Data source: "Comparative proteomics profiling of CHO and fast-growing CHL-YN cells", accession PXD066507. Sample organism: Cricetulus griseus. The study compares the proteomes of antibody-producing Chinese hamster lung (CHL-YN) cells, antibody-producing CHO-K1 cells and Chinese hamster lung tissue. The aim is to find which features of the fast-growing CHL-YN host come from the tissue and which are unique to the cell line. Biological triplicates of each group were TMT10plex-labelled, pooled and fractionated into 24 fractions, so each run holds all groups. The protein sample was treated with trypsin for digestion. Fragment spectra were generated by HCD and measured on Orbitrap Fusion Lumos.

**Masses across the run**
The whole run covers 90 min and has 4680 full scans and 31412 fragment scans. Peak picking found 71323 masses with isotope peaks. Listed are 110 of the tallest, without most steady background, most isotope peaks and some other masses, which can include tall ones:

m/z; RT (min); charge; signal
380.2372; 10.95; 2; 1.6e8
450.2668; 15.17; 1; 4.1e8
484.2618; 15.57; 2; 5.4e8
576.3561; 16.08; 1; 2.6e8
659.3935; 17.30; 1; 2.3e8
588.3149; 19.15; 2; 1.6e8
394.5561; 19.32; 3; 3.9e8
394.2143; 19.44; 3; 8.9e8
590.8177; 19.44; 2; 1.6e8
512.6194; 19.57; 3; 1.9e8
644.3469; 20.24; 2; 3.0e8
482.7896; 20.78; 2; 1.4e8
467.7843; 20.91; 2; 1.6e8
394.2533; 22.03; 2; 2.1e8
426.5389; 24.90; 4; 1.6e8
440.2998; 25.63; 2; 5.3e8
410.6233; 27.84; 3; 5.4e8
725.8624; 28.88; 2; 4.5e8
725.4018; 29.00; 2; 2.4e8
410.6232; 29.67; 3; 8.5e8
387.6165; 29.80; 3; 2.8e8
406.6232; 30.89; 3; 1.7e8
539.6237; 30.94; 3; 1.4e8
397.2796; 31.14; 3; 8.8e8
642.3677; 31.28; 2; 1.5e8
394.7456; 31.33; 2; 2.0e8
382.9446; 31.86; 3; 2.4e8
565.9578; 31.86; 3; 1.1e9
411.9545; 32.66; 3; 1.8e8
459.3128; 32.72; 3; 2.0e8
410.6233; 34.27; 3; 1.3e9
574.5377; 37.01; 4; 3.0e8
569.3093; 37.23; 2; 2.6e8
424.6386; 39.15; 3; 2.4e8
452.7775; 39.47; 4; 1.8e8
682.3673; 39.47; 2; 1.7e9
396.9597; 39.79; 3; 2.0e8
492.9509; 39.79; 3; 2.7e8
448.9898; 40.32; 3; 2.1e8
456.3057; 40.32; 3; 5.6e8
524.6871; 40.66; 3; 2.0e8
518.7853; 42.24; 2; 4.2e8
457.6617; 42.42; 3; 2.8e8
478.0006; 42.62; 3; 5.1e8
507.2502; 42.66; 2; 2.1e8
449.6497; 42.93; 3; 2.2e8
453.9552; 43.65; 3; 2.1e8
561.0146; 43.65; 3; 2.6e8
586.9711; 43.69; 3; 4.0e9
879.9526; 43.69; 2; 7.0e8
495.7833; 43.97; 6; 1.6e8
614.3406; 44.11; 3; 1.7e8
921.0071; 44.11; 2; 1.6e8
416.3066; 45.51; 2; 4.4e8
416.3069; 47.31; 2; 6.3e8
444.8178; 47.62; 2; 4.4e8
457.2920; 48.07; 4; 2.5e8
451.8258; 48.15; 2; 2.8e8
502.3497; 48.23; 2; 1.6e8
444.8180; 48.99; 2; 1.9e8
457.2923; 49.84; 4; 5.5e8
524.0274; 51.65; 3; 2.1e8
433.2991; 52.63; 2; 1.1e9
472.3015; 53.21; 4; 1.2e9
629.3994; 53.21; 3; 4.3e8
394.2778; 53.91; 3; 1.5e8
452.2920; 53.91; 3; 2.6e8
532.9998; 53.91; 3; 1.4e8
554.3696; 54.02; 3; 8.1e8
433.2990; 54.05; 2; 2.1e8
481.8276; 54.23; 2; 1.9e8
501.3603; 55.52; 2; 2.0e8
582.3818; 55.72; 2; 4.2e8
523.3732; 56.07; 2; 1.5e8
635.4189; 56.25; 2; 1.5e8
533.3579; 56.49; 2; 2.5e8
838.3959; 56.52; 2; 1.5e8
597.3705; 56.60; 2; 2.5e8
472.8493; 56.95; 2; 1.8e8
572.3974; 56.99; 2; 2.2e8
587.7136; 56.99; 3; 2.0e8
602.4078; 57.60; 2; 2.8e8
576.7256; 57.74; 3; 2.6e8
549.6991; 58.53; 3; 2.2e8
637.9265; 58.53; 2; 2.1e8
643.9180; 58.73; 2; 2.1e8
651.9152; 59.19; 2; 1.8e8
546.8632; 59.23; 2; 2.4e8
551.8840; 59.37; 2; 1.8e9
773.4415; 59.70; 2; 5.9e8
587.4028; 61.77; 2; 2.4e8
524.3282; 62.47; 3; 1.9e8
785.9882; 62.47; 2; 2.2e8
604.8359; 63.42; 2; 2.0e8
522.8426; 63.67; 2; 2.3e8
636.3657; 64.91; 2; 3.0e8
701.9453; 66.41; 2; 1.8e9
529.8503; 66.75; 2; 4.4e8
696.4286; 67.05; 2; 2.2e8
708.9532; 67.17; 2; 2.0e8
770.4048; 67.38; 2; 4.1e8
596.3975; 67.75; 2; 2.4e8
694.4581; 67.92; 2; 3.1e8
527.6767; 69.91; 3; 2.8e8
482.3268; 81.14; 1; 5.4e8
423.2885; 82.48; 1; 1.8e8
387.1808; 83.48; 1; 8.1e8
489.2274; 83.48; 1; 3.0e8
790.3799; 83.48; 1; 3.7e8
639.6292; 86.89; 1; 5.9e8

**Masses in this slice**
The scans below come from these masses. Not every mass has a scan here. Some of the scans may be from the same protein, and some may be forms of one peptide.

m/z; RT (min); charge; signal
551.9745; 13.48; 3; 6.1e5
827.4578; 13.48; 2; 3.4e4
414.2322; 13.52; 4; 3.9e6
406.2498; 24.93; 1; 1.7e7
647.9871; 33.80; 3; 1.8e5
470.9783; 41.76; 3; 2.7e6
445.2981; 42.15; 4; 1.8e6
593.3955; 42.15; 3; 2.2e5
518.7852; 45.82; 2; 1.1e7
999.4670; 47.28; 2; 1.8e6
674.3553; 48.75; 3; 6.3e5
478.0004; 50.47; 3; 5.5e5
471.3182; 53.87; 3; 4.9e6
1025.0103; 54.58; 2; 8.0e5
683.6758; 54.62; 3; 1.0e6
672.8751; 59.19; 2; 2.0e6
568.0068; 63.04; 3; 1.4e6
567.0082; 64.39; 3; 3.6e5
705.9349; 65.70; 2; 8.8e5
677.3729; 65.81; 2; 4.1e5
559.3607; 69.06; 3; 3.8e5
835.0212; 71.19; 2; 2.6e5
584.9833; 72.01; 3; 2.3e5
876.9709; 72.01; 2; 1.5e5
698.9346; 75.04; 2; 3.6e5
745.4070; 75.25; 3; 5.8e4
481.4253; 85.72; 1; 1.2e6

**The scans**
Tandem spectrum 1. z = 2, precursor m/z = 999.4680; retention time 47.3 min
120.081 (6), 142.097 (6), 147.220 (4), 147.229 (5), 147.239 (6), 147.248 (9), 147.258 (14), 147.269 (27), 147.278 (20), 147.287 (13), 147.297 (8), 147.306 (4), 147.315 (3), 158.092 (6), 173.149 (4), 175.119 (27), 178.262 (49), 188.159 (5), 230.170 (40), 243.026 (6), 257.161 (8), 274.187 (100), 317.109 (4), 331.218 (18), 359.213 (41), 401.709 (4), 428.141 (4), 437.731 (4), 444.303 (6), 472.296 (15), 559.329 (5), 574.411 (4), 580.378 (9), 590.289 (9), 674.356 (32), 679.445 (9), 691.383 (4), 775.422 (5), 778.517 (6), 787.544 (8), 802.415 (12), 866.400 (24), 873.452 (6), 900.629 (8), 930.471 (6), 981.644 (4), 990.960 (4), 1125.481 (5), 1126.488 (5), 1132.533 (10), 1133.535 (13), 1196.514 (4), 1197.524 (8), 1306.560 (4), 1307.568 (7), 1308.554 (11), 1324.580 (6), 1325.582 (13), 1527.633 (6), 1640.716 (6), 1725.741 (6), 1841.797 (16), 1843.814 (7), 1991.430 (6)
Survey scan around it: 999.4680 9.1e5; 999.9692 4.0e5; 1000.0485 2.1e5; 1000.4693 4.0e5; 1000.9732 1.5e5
Putative peptide: (+229.16)-ELSDQAGSDFENSDVR
Confidence: very strong
Other contenders: none in contention
Interpreted peaks:
175.119: y1
274.187: y2
590.289: y5
866.400: y7
1125.481: y10
1196.514: y11
1324.580: y12
359.213: b1
472.296: b2
559.329: b3
674.356: b4
802.415: b5
873.452: b6
930.471: b7
1132.533: b9
158.092: y1-NH3
257.161: y2-NH3
1306.560: y12-H2O
331.218: a1
444.303: a2
990.960: parent-NH3^2
317.109: internal-NSD
120.081: imm(F)
230.170: intact tag
1126.488: y10 M+1
1133.535: b9 M+1

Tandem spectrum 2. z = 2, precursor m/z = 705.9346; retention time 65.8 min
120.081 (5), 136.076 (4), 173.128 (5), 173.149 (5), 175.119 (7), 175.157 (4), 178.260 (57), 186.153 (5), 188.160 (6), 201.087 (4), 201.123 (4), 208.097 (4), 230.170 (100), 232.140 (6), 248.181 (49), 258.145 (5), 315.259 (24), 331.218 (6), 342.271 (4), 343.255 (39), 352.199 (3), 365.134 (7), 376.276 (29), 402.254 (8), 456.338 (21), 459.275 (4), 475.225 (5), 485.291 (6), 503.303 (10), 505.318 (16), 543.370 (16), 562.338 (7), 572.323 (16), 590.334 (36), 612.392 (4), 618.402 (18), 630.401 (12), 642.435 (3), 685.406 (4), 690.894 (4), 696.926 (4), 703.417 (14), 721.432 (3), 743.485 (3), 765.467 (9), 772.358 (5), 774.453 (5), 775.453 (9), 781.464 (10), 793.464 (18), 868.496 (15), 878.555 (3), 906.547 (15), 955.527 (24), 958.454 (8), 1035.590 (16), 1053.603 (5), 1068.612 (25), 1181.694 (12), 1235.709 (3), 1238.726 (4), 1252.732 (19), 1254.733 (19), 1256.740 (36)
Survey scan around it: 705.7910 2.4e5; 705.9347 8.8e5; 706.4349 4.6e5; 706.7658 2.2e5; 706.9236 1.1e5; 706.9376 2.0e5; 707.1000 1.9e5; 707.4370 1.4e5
Putative peptide: (+229.16)-LLSSYLEK(+229.16)
Confidence: very strong
Other contenders: none in contention
Interpreted peaks:
376.276: y1
505.318: y2
618.402: y3
781.464: y4
868.496: y5
955.527: y6
1068.612: y7
343.255: b1
456.338: b2
543.370: b3
630.401: b4
793.464: b5
906.547: b6
1035.590: b7
612.392: b4-H2O
775.453: b5-H2O
315.259: a1
765.467: a5
878.555: a6
696.926: parent-H2O^2
136.076: imm(Y)
230.170: intact tag

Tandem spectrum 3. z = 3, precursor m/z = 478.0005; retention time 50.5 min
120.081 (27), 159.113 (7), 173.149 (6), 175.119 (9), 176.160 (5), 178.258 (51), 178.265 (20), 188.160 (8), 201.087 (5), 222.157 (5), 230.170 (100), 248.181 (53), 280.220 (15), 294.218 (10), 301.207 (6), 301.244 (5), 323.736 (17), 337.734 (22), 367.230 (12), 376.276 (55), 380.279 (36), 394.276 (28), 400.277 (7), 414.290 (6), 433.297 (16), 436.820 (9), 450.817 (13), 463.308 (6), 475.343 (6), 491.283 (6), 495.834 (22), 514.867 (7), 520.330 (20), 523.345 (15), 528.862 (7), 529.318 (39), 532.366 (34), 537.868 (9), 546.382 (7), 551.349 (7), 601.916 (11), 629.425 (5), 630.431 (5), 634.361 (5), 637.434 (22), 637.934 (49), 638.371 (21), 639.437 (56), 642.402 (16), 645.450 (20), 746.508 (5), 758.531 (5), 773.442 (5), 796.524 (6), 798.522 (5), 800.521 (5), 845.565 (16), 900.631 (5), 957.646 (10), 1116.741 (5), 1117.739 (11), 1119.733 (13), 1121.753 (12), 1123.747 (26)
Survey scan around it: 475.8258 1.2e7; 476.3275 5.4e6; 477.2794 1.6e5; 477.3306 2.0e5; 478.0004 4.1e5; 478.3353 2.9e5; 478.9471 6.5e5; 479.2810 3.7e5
Putative peptide: (+229.16)-K(+229.16)SLLGVK(+229.16)
Confidence: very strong
Other contenders: none in contention
Interpreted peaks:
376.276: y1
475.343: y2
532.366: y3
645.450: y4
758.531: y5
845.565: y6
294.218: b1^2
337.734: b2^2
394.276: b3^2
900.631: b4
450.817: b4^2
957.646: b5
528.862: b6^2
230.170: intact tag

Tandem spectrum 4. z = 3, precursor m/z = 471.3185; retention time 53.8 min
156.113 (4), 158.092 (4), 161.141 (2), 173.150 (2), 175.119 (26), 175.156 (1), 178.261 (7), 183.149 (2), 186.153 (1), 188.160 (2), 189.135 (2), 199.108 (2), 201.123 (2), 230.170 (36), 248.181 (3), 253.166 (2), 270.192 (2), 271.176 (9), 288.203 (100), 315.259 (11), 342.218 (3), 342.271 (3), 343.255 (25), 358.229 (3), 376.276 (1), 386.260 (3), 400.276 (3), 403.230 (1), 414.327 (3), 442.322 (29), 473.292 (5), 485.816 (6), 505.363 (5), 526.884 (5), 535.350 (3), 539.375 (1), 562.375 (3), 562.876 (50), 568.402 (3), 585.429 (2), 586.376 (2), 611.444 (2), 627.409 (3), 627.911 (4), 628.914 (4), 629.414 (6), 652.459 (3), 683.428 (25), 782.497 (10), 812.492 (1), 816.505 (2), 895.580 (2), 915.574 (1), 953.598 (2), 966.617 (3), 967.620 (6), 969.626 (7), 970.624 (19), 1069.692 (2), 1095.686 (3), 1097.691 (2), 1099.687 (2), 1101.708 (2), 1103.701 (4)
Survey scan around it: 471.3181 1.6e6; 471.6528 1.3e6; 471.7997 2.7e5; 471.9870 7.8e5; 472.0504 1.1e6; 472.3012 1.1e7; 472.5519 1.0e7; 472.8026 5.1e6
Putative peptide: (+229.16)-IVPIK(+229.16)DIR
Confidence: very strong
Other contenders: none in contention
Interpreted peaks:
175.119: y1
288.203: y2
403.230: y3
970.624: y6
485.816: y6^2
1069.692: y7
535.350: y7^2
343.255: b1
442.322: b2
539.375: b3
652.459: b4
505.363: b5^2
562.876: b6^2
158.092: y1-NH3
270.192: y2-H2O
271.176: y2-NH3
953.598: y6-NH3
315.259: a1
414.327: a2
473.292: internal-K(+229.16)D
568.402: internal-PIK(+229.16)
586.376: internal-IK(+229.16)D
683.428: internal-PIK(+229.16)D
230.170: intact tag

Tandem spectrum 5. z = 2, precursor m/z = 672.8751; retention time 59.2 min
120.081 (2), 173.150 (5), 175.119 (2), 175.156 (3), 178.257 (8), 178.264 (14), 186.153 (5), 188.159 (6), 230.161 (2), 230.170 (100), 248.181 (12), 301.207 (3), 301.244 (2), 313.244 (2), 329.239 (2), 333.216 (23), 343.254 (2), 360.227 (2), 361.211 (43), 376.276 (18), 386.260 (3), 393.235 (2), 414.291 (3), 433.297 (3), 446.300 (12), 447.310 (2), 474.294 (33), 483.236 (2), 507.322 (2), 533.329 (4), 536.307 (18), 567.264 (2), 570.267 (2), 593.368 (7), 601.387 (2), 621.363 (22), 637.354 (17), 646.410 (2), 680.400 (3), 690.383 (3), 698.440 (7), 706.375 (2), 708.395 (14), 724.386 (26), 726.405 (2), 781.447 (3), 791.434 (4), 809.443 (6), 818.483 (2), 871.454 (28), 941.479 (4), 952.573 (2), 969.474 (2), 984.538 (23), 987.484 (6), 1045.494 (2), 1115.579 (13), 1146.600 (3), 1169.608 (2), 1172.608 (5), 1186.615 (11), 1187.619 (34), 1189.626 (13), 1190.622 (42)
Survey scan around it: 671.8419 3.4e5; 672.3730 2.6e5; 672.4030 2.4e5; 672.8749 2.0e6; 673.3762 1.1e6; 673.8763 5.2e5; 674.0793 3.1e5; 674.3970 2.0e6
Putative peptide: (+229.16)-MLFSTC(+57.02)K(+229.16)
Confidence: very strong
Other contenders: none in contention
Interpreted peaks:
376.276: y1
536.307: y2
637.354: y3
724.386: y4
871.454: y5
984.538: y6
361.211: b1
474.294: b2
621.363: b3
708.395: b4
809.443: b5
969.474: b6
706.375: y4-H2O
690.383: b4-H2O
791.434: b5-H2O
333.216: a1
446.300: a2
593.368: a3
680.400: a4
781.447: a5
941.479: a6
120.081: imm(F)
230.170: intact tag

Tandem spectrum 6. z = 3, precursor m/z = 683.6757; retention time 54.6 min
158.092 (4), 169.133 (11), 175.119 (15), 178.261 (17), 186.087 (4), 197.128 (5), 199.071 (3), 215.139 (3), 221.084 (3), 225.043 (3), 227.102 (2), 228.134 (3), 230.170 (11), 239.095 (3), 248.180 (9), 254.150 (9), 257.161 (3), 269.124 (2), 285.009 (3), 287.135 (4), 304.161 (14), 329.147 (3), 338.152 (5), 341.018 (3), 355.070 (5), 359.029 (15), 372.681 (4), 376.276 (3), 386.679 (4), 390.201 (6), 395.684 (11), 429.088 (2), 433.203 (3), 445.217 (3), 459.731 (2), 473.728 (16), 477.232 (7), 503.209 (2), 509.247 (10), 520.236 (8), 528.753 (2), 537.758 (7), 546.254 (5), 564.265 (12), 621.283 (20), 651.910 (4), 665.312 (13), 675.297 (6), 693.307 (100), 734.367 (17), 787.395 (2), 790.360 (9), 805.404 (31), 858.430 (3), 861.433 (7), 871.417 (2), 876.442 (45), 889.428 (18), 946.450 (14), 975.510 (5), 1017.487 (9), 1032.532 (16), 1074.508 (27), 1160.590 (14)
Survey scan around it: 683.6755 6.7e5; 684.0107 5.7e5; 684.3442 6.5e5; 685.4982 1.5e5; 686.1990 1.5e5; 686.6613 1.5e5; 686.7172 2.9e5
Putative peptide: (+229.16)-C(+57.02)SSEPVGAGVAALTSEER
Confidence: very strong
Other contenders: none in contention
Interpreted peaks:
175.119: y1
304.161: y2
433.203: y3
520.236: y4
621.283: y5
734.367: y6
805.404: y7
876.442: y8
975.510: y9
1032.532: y10
1160.590: y12
390.201: b1
477.232: b2
564.265: b3
693.307: b4
790.360: b5
889.428: b6
946.450: b7
1017.487: b8
1074.508: b9
158.092: y1-NH3
287.135: y2-NH3
503.209: y4-NH3
787.395: y7-H2O
858.430: y8-H2O
546.254: b3-H2O
675.297: b4-H2O
871.417: b6-H2O
665.312: a4
861.433: a6
169.133: internal-PV-CO
186.087: internal-GAG
197.128: internal-PV
215.139: internal-LT
227.102: internal-EP
228.134: internal-VGA
254.150: internal-PVG
230.170: intact tag

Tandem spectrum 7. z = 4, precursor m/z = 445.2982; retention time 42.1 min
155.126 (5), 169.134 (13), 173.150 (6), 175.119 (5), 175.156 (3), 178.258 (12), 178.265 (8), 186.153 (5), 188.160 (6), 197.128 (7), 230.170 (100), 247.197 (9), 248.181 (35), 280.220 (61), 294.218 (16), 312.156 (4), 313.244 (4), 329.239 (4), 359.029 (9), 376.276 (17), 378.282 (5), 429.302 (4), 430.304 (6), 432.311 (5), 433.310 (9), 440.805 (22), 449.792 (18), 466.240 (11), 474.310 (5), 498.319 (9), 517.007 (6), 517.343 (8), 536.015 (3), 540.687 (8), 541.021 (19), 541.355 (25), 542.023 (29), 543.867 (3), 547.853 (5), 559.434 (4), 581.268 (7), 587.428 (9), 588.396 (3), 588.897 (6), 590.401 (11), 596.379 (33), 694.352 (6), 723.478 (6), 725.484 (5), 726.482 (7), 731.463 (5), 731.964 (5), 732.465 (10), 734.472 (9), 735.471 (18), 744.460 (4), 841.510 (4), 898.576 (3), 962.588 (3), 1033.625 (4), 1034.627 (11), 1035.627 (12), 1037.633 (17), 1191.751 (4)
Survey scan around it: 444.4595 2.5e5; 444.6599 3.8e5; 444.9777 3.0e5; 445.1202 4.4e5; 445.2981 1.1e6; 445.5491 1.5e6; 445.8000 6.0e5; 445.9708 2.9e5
Putative peptide: (+229.16)-K(+229.16)PVDFK(+229.16)K(+229.16)
Confidence: very strong
Other contenders: none in contention
Interpreted peaks:
376.276: y1
440.805: y3^2
498.319: y4^2
547.853: y5^2
1191.751: y6
596.379: y6^2
587.428: b1
294.218: b1^2
898.576: b4
449.792: b4^2
559.434: a1
230.170: intact tag

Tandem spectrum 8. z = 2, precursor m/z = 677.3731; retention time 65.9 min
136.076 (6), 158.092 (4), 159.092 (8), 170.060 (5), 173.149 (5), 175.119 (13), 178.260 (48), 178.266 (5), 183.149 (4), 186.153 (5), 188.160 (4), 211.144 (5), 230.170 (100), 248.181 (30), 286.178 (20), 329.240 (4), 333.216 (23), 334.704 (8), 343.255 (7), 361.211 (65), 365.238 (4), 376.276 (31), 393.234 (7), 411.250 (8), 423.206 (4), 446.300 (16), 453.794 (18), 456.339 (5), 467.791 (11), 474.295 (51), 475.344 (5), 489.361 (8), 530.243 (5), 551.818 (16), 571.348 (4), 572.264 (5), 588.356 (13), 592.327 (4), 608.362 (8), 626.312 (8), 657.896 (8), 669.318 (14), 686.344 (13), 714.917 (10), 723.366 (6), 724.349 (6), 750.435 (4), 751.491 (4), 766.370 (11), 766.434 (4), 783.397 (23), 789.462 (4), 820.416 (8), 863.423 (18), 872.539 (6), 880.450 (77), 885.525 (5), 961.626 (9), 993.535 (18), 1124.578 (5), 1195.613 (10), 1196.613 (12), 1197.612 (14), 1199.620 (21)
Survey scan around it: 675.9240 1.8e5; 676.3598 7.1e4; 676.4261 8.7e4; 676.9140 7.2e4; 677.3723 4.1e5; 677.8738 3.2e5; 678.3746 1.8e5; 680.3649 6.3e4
Putative peptide: (+229.16)-MLPPPPMWR
Confidence: very strong
Other contenders: none in contention
Interpreted peaks:
175.119: y1
686.344: y5
783.397: y6
880.450: y7
361.211: b1
474.295: b2
571.348: b3
158.092: y1-NH3
572.264: y4-NH3
669.318: y5-NH3
766.370: y6-NH3
863.423: y7-NH3
333.216: a1
446.300: a2
423.206: internal-PPPM
159.092: imm(W)
230.170: intact tag

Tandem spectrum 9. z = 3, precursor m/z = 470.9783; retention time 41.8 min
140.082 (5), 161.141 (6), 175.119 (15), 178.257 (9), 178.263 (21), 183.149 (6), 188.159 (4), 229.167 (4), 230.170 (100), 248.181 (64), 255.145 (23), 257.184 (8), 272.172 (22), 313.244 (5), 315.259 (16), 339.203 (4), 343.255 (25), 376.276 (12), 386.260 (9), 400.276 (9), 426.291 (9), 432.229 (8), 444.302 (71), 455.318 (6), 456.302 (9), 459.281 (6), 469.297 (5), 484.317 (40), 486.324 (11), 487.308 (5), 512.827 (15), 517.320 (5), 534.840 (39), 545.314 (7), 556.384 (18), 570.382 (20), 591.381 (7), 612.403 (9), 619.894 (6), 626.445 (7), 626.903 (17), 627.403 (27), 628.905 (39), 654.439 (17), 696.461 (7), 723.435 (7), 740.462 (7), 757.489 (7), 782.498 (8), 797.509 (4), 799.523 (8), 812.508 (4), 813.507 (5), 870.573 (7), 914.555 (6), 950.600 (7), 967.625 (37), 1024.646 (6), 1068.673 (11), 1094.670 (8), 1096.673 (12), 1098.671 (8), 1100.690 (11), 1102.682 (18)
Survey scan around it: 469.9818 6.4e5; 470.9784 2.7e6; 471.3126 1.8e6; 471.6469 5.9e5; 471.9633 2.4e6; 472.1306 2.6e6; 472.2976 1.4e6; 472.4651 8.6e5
Putative peptide: (+229.16)-ITPIQK(+229.16)PR
Confidence: very strong
Other contenders: none in contention
Interpreted peaks:
175.119: y1
272.172: y2
757.489: y4
870.573: y5
967.625: y6
484.317: y6^2
1068.673: y7
534.840: y7^2
343.255: b1
444.302: b2
654.439: b4
782.498: b5
570.382: b6^2
255.145: y2-NH3
612.403: y3-NH3
740.462: y4-NH3
950.600: y6-NH3
426.291: b2-H2O
315.259: a1
626.445: a4
339.203: internal-PIQ
455.318: internal-K(+229.16)P
486.324: internal-QK(+229.16)
696.461: internal-PIQK(+229.16)
230.170: intact tag

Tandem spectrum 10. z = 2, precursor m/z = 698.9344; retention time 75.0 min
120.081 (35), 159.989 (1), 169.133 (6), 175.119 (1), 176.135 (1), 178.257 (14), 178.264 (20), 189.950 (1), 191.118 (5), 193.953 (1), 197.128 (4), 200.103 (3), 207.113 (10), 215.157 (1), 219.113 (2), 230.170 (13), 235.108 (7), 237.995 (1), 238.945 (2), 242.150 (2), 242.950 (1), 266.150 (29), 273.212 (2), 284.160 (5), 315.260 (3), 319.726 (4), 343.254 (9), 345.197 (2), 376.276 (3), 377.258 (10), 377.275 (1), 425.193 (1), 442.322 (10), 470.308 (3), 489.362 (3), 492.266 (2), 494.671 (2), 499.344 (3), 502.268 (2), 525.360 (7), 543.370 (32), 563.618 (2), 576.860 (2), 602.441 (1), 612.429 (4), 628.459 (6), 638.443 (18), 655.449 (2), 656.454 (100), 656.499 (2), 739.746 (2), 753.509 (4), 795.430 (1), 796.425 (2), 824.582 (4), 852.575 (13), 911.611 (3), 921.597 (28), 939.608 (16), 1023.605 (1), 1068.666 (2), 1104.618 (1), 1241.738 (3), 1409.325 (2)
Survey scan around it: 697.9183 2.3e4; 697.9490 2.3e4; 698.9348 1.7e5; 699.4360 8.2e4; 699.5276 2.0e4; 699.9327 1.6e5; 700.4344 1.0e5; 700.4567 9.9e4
Putative peptide: (+229.16)-DFFGVILK(+229.16)
Confidence: weak
Other contenders: none in contention
Interpreted peaks:
376.276: y1
489.362: y2
602.441: y3
345.197: b1
492.266: b2
795.430: b5
120.081: imm(F)
230.170: intact tag

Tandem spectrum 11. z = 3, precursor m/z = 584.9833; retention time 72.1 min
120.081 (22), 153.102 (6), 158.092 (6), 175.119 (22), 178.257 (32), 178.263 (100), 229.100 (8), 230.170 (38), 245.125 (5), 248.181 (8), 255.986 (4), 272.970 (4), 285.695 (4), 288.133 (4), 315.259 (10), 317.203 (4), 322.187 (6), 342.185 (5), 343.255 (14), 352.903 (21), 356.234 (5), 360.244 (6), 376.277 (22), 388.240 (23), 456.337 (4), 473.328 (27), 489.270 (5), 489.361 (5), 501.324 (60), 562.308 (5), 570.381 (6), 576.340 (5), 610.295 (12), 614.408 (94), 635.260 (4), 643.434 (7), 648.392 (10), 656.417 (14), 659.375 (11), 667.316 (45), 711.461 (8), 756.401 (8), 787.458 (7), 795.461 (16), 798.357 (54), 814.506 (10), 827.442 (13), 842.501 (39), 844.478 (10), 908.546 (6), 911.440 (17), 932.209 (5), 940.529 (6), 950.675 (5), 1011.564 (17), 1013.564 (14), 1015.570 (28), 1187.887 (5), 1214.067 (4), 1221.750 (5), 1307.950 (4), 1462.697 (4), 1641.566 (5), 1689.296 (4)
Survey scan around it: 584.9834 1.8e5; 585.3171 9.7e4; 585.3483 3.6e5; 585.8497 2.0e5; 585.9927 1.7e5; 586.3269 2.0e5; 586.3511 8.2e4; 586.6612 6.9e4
Putative peptide: (+229.16)-SAILPMIMGSSNFR
Confidence: very strong
Other contenders: none in contention
Interpreted peaks:
175.119: y1
322.187: y2
610.295: y5
667.316: y6
798.357: y7
911.440: y8
317.203: b1
388.240: b2
501.324: b3
614.408: b4
711.461: b5
842.501: b6
158.092: y1-NH3
360.244: a2
473.328: a3
814.506: a6
229.100: internal-PM
342.185: internal-LPM
120.081: imm(F)
230.170: intact tag
Another precursor seems to contribute: (+229.16)-LASFFLSR, 2+, precursor 585.35. Ions: b4 648.392, y6 756.401, b5 795.461, y7 827.442, b6 908.546

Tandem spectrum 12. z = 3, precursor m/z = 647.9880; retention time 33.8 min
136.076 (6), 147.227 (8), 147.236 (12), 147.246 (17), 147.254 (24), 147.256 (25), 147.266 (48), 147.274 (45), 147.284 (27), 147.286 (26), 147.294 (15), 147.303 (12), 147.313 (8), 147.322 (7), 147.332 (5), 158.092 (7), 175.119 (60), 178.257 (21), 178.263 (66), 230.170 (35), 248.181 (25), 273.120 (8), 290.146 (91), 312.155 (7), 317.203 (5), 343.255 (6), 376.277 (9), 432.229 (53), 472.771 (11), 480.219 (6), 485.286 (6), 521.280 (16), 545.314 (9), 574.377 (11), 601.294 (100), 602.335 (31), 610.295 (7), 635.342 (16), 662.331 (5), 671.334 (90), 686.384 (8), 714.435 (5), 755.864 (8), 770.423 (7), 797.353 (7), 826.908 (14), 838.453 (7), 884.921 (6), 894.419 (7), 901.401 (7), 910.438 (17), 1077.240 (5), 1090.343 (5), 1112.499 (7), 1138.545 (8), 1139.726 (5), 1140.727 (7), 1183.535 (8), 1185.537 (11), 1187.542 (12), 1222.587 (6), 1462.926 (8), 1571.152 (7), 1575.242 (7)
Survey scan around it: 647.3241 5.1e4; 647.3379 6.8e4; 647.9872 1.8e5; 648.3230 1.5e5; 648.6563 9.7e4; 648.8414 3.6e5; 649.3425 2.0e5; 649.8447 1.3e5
Putative peptide: (+229.16)-SDIGPARDANDPVDDR
Confidence: very strong
Other contenders: none in contention
Interpreted peaks:
175.119: y1
290.146: y2
601.294: y5
901.401: y8
755.864: y14^2
317.203: b1
432.229: b2
545.314: b3
602.335: b4
770.423: b6
521.280: b8^2
671.334: b11^2
826.908: b14^2
158.092: y1-NH3
273.120: y2-NH3
662.331: b11-H2O^2
312.155: internal-DPV
230.170: intact tag

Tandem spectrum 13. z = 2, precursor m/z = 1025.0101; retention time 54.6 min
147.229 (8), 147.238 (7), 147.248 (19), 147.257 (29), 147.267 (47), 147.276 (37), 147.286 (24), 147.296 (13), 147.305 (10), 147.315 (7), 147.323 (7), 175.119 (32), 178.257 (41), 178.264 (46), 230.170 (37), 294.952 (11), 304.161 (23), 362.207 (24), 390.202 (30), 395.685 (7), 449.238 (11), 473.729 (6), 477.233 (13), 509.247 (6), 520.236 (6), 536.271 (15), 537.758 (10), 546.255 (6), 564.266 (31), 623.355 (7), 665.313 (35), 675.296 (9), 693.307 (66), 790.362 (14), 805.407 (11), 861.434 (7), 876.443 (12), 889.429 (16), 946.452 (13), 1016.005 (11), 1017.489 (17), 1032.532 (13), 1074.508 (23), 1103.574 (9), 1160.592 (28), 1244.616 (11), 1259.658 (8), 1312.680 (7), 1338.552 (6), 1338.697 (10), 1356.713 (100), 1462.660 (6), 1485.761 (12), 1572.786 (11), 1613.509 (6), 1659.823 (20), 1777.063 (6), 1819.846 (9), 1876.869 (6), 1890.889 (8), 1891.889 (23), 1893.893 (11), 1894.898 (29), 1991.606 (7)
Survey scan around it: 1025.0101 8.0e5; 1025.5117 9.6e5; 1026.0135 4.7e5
Same neutral mass as scan 6, in a different charge state and at about the same time. Shared peaks include scan 6's b9, y1, y2, y4, y7, y8, y10 and y12.
Putative peptide: (+229.16)-C(+57.02)SSEPVGAGVAALTSEER
Confidence: very strong
Other contenders: none in contention
Interpreted peaks:
175.119: y1
304.161: y2
520.236: y4
805.407: y7
876.443: y8
1032.532: y10
1103.574: y11
1160.592: y12
1259.658: y13
1356.713: y14
1485.761: y15
1572.786: y16
1659.823: y17
390.202: b1
477.233: b2
564.266: b3
693.307: b4
790.362: b5
889.429: b6
946.452: b7
1017.489: b8
1074.508: b9
1244.616: b11
1338.697: y14-H2O
546.255: b3-H2O
675.296: b4-H2O
362.207: a1
449.238: a2
536.271: a3
665.313: a4
861.434: a6
1016.005: parent-H2O^2
230.170: intact tag

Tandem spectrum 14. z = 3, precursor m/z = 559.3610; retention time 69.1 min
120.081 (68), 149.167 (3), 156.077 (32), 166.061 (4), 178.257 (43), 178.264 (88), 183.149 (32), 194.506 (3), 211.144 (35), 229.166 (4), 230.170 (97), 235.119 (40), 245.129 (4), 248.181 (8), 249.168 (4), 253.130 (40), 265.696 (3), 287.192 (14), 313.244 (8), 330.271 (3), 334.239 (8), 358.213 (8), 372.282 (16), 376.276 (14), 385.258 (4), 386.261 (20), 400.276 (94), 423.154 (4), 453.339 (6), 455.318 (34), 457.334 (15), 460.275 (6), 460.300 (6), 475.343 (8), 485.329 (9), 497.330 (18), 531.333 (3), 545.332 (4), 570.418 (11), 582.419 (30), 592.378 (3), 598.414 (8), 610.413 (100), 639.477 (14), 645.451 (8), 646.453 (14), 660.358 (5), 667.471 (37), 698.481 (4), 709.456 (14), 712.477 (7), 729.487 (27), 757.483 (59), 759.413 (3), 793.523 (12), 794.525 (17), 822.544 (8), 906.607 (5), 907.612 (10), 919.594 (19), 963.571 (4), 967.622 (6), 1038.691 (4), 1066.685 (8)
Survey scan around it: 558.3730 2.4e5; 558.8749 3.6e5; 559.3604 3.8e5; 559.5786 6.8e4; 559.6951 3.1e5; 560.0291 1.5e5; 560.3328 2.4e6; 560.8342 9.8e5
Putative peptide: (+229.16)-GLPLFPLVK(+229.16)PH
Confidence: very strong
Other contenders: none in contention
Interpreted peaks:
156.077: y1
253.130: y2
709.456: y4
822.544: y5
919.594: y6
460.300: y6^2
287.192: b1
400.276: b2
497.330: b3
610.413: b4
757.483: b5
967.622: b7
1066.685: b8
712.477: b9^2
235.119: y2-H2O
592.378: y3-H2O
372.282: a2
582.419: a4
729.487: a5
1038.691: a8
183.149: internal-LP-CO
211.144: internal-LP
245.129: internal-FP
358.213: internal-PLF
455.318: internal-K(+229.16)P
457.334: internal-VK(+229.16)
570.418: internal-LVK(+229.16)
667.471: internal-PLVK(+229.16)
120.081: imm(F)
230.170: intact tag

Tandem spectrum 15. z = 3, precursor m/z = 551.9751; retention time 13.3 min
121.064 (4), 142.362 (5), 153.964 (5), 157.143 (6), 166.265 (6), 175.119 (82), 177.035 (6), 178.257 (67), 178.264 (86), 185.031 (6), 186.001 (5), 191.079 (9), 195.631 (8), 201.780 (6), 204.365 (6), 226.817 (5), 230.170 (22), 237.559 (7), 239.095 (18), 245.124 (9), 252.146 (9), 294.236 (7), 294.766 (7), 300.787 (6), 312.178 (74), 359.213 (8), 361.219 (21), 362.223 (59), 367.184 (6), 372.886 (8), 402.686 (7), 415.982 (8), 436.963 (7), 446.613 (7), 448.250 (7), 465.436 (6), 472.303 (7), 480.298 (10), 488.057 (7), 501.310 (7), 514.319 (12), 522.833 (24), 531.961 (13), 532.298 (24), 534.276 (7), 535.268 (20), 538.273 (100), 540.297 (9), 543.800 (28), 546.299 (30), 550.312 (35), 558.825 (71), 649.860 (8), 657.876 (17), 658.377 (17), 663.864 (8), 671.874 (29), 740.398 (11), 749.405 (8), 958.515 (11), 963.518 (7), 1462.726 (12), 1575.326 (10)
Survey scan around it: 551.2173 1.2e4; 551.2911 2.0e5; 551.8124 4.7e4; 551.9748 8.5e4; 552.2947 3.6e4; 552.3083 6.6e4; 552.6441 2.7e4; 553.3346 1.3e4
Putative peptide: (+229.16)-EK(+229.16)ERDPEHR
Confidence: strong
Other contenders: none in contention
Interpreted peaks:
175.119: y1
312.178: y2
538.273: y4
359.213: b1
501.310: b4^2
558.825: b5^2
671.874: b7^2
740.398: b8^2
550.312: b5-NH3^2
546.299: parent-NH3^3
230.170: intact tag

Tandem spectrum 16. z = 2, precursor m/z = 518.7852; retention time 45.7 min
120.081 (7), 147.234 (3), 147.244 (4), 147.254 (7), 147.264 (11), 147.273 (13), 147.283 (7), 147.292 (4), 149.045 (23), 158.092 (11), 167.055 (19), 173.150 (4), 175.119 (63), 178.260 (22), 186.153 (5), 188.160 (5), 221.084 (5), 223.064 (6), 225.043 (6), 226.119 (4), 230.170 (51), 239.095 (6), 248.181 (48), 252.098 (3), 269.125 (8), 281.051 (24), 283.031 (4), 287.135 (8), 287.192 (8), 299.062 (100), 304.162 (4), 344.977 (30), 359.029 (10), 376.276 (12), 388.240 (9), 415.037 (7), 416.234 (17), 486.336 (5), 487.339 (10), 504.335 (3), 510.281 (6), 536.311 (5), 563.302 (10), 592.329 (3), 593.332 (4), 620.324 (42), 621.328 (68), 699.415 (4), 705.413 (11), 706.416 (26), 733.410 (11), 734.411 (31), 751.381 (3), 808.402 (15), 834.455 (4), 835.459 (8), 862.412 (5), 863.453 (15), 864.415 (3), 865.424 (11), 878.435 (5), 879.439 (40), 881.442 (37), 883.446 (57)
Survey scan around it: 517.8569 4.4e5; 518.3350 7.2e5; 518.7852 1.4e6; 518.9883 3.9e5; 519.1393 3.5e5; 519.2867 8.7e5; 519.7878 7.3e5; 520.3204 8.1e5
Putative peptide: (+229.16)-GEFGLER
Confidence: very strong
Other contenders: none in contention
Interpreted peaks:
175.119: y1
304.162: y2
287.192: b1
416.234: b2
563.302: b3
620.324: b4
733.410: b5
158.092: y1-NH3
287.135: y2-NH3
388.240: a2
592.329: a4
705.413: a5
120.081: imm(F)
230.170: intact tag

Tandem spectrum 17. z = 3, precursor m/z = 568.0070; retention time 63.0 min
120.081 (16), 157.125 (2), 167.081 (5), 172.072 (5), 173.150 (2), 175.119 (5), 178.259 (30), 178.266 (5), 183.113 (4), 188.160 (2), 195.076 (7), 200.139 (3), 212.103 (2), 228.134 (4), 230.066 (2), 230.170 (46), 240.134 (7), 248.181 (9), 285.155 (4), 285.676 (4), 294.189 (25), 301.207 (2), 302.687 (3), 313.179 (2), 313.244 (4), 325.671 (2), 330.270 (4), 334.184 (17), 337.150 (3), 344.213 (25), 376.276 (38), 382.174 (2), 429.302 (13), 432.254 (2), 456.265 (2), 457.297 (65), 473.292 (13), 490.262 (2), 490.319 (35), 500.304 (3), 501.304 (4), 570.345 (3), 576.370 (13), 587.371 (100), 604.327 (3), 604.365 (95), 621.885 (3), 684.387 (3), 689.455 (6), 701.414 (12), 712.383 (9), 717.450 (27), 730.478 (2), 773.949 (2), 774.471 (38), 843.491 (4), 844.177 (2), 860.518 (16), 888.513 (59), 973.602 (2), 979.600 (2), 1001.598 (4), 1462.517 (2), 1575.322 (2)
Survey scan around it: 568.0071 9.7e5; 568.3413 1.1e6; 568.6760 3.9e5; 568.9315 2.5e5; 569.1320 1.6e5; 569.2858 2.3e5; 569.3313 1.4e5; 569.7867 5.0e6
Putative peptide: unknown

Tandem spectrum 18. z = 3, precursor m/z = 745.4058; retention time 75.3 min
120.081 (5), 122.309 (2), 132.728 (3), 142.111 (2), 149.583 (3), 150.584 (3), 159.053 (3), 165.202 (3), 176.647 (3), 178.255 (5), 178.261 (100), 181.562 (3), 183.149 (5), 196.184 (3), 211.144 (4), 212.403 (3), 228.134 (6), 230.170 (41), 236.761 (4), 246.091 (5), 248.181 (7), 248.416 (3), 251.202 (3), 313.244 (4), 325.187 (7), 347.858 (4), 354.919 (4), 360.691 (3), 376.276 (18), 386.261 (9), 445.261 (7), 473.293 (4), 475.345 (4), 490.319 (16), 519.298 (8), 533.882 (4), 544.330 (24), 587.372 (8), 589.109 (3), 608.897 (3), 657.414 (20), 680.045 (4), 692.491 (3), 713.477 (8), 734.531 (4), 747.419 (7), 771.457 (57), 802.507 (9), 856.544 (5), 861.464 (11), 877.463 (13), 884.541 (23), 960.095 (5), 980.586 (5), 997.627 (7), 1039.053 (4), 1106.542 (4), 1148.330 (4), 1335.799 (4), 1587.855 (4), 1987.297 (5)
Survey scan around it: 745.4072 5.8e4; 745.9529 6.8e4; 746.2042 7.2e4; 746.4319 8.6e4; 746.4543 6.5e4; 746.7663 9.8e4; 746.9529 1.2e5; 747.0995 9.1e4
Putative peptide: (+229.16)-QSVLNIIMNMNEQNK(+229.16)
Confidence: very strong
Other contenders: none in contention
Interpreted peaks:
376.276: y1
490.319: y2
747.419: y4
861.464: y5
1106.542: y7
445.261: b2
544.330: b3
657.414: b4
771.457: b5
884.541: b6
997.627: b7
473.293: y2-NH3
856.544: a6
230.170: intact tag

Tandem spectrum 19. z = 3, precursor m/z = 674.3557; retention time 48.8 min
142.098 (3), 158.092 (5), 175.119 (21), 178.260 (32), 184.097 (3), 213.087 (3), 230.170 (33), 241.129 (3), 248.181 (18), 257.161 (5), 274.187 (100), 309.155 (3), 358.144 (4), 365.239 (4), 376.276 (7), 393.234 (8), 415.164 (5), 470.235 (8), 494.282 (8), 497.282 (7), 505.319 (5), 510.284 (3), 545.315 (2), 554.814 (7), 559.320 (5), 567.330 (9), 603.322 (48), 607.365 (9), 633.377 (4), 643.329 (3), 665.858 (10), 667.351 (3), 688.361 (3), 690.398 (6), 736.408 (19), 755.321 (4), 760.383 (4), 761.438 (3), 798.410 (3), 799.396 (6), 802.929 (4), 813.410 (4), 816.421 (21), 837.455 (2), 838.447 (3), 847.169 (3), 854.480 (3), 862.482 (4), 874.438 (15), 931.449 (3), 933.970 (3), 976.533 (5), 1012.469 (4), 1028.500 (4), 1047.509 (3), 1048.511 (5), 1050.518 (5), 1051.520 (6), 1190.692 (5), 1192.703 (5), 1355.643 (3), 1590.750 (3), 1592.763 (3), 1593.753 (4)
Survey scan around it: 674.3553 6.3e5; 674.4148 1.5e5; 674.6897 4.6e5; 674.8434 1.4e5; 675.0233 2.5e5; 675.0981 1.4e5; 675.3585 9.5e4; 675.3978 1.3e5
Putative peptide: (+229.16)-YTLETRPN(+0.98)QEGIDVR
Confidence: very strong
Other contenders: none in contention
Interpreted peaks:
175.119: y1
274.187: y2
559.320: y5
688.361: y6
816.421: y7
931.449: y8
1028.500: y9
643.329: y11^2
393.234: b1
494.282: b2
607.365: b3
736.408: b4
837.455: b5
497.282: b6^2
603.322: b8^2
667.351: b9^2
760.383: b11^2
874.438: b13^2
158.092: y1-NH3
257.161: y2-NH3
798.410: y7-H2O
799.396: y7-NH3
976.533: b6-NH3
365.239: a1
213.087: internal-PN(+0.98)
470.235: internal-TRPN(+0.98)
230.170: intact tag

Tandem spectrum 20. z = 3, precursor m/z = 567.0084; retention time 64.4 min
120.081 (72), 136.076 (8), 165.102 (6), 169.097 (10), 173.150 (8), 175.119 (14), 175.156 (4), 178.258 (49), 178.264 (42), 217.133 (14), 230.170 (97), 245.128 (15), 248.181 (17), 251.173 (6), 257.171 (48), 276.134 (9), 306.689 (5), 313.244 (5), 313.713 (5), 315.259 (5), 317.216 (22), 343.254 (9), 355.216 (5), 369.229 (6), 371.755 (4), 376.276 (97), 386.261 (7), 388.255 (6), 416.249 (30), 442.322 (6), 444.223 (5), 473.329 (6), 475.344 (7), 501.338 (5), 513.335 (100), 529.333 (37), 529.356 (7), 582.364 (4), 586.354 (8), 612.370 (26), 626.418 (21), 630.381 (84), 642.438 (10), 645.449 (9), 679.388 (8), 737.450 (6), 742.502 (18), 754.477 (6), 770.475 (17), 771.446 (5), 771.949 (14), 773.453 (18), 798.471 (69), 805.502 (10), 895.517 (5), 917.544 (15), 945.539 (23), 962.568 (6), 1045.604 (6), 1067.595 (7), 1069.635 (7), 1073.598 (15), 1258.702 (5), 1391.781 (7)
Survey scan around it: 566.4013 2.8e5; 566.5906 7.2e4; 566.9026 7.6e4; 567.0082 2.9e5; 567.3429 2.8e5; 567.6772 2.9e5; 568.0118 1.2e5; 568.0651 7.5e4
Putative peptide: (+229.16)-WITPAFQIHK(+229.16)
Confidence: very strong
Other contenders: none in contention
Interpreted peaks:
376.276: y1
513.335: y2
257.171: y2^2
626.418: y3
313.713: y3^2
754.477: y4
1069.635: y7
416.249: b1
529.333: b2
630.381: b3
798.471: b5
945.539: b6
1073.598: b7
737.450: y4-NH3
369.229: y4-NH3^2
612.370: b3-H2O
388.255: a1
501.338: a2
770.475: a5
917.544: a6
1045.604: a7
169.097: internal-PA
276.134: internal-FQ
444.223: internal-PAFQ
120.081: imm(F)
230.170: intact tag

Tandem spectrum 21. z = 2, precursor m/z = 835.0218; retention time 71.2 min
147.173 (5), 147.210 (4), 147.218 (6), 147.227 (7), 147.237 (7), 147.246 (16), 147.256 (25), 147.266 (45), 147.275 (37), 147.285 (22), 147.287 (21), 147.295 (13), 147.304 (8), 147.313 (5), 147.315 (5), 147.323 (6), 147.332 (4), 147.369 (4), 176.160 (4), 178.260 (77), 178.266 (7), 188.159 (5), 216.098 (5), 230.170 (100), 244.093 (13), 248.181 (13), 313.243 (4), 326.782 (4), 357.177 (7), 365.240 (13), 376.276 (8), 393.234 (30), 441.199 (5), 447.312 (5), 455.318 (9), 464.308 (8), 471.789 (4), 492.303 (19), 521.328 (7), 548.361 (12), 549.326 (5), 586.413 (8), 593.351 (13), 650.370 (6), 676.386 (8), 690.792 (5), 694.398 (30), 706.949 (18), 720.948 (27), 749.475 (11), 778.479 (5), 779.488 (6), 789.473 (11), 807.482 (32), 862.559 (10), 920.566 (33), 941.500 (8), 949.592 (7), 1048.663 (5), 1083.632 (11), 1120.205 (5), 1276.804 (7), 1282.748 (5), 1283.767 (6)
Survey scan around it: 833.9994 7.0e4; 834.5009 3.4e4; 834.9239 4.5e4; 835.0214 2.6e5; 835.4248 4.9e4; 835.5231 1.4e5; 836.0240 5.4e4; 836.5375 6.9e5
Putative peptide: (+229.16)-YVTTLLYK(+229.16)PI
Confidence: very strong
Other contenders: none in contention
Interpreted peaks:
586.413: y3
749.475: y4
862.559: y5
1276.804: y9
393.234: b1
492.303: b2
593.351: b3
694.398: b4
807.482: b5
920.566: b6
1083.632: b7
720.948: b8^2
676.386: b4-H2O
789.473: b5-H2O
365.240: a1
464.308: a2
779.488: a5
230.170: intact tag

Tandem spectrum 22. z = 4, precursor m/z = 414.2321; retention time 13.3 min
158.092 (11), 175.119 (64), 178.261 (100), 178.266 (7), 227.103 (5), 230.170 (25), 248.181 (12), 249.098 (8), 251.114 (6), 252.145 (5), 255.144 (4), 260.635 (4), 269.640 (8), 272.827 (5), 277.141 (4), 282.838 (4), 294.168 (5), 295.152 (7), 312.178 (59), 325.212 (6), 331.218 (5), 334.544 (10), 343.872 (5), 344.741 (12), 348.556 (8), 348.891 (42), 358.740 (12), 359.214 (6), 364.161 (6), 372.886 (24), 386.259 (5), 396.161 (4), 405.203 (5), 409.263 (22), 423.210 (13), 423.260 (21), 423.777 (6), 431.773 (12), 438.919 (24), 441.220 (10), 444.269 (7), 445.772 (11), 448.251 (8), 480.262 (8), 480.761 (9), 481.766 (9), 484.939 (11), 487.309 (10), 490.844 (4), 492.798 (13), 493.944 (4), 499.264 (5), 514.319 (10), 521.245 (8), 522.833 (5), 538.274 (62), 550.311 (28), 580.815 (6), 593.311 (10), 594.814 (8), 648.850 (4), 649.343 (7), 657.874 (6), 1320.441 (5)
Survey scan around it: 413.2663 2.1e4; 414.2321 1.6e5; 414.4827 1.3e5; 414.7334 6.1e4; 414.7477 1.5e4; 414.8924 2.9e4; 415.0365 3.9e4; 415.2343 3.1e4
The same neutral mass as scan 15, at another charge and at about the same time. The peaks in common include that scan's b1, y1, y2 and y4.
Putative peptide: (+229.16)-EK(+229.16)ERDPEHR
Confidence: very strong
Other contenders: none in contention
Interpreted peaks:
175.119: y1
312.178: y2
441.220: y3
538.274: y4
269.640: y4^2
405.203: y6^2
359.214: b1
358.740: b2^2
423.260: b3^2
334.544: b4^3
372.886: b5^3
448.251: b7^3
158.092: y1-NH3
294.168: y2-H2O
295.152: y2-NH3
423.210: y3-H2O
521.245: y4-NH3
260.635: y4-H2O^2
492.798: b4-NH3^2
550.311: b5-NH3^2
331.218: a1
227.103: internal-PE
364.161: internal-PEH
487.309: internal-K(+229.16)E
230.170: intact tag

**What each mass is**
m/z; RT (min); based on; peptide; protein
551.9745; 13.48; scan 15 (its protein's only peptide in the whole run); (+229.16)-EK(+229.16)ERDPEHR; Vkorc1l1 (rests on one peptide)
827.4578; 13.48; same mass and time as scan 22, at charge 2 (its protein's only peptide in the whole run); (+229.16)-EK(+229.16)ERDPEHR; Vkorc1l1 (rests on one peptide)
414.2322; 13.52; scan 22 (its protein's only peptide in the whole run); (+229.16)-EK(+229.16)ERDPEHR; Vkorc1l1 (rests on one peptide)
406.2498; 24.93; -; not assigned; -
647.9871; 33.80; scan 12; (+229.16)-SDIGPARDANDPVDDR; Pre-mRNA-processing factor 6 (A0A8C2MW44)
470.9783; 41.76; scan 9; (+229.16)-ITPIQK(+229.16)PR; Smarca4
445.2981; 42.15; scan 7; (+229.16)-K(+229.16)PVDFK(+229.16)K(+229.16); Smarca4
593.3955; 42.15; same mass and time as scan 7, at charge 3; (+229.16)-K(+229.16)PVDFK(+229.16)K(+229.16); Smarca4
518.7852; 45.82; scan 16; (+229.16)-GEFGLER; Dtymk
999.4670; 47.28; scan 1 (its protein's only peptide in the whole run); (+229.16)-ELSDQAGSDFENSDVR; Heat shock 70 kDa protein 12A (A0A8C2QC38) (rests on one peptide)
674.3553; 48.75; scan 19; (+229.16)-YTLETRPN(+0.98)QEGIDVR; Ide
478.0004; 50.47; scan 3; (+229.16)-K(+229.16)SLLGVK(+229.16); RNA-binding protein with serine-rich domain 1 (A0A061I318)
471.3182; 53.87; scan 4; (+229.16)-IVPIK(+229.16)DIR; Ide
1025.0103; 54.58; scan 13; (+229.16)-C(+57.02)SSEPVGAGVAALTSEER; Peroxisomal carnitine O-octanoyltransferase (A0A061IKE6)
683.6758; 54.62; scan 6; (+229.16)-C(+57.02)SSEPVGAGVAALTSEER; Peroxisomal carnitine O-octanoyltransferase (A0A061IKE6)
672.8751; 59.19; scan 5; (+229.16)-MLFSTC(+57.02)K(+229.16); Peroxisomal carnitine O-octanoyltransferase (A0A061IKE6)
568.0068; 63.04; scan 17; not assigned; -
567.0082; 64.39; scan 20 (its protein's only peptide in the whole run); (+229.16)-WITPAFQIHK(+229.16); Fc receptor-like A-like isoform 1 (A0A061I3E4) (rests on one peptide)
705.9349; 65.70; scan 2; (+229.16)-LLSSYLEK(+229.16); Dtymk
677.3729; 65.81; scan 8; (+229.16)-MLPPPPMWR; RNA-binding protein with serine-rich domain 1 (A0A061I318)
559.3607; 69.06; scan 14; (+229.16)-GLPLFPLVK(+229.16)PH; Ide
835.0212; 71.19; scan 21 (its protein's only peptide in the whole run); (+229.16)-YVTTLLYK(+229.16)PI; Prkab1 (rests on one peptide)
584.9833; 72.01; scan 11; (+229.16)-SAILPMIMGSSNFR; Mtmr6
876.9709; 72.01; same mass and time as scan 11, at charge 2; (+229.16)-SAILPMIMGSSNFR; Mtmr6
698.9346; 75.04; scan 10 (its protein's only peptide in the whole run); (+229.16)-DFFGVILK(+229.16) (only a guess); Glutathione S-transferase kappa 1 (A0A8C2M7G3), if the peptide is right (rests on one peptide)
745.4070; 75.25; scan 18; (+229.16)-QSVLNIIMNMNEQNK(+229.16); Mtmr6
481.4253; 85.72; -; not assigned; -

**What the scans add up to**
- Scans 2 and 16: 2 peptides of Thymidylate kinase (Dtymk, A0A8C2QBX0). These scans cover residues 52-59 and 144-150 of its 212 residues.
- Scans 3 and 8: 2 peptides of RNA-binding protein with serine-rich domain 1 (H671_7g18411, A0A061I318). These scans cover residues 37-43 and 284-292 of its 320 residues.
- Scans 4, 14 and 19: 3 peptides of Insulin-degrading enzyme (Ide, A0A9J7JGJ6). These scans cover residues 225-239, 305-312 and 1002-1012 of its 1020 residues.
- Scans 5, 6 and 13: 2 peptides of Peroxisomal carnitine O-octanoyltransferase (H671_1g3423, A0A061IKE6). These scans cover residues 353-359 and 420-437 of its 804 residues.
- Scans 7 and 9: 2 peptides of SWI/SNF related, matrix associated, actin dependent regulator of chromatin, subfamily a, member 4 (Smarca4, A0A8C2QJL0). These scans cover residues 352-359 and 1503-1509 of its 1666 residues.
- Scans 11 and 18: 2 peptides of Myotubularin related protein 6 (Mtmr6, A0A8C2M3Z5). These scans cover residues 168-181 and 548-562 of its 654 residues.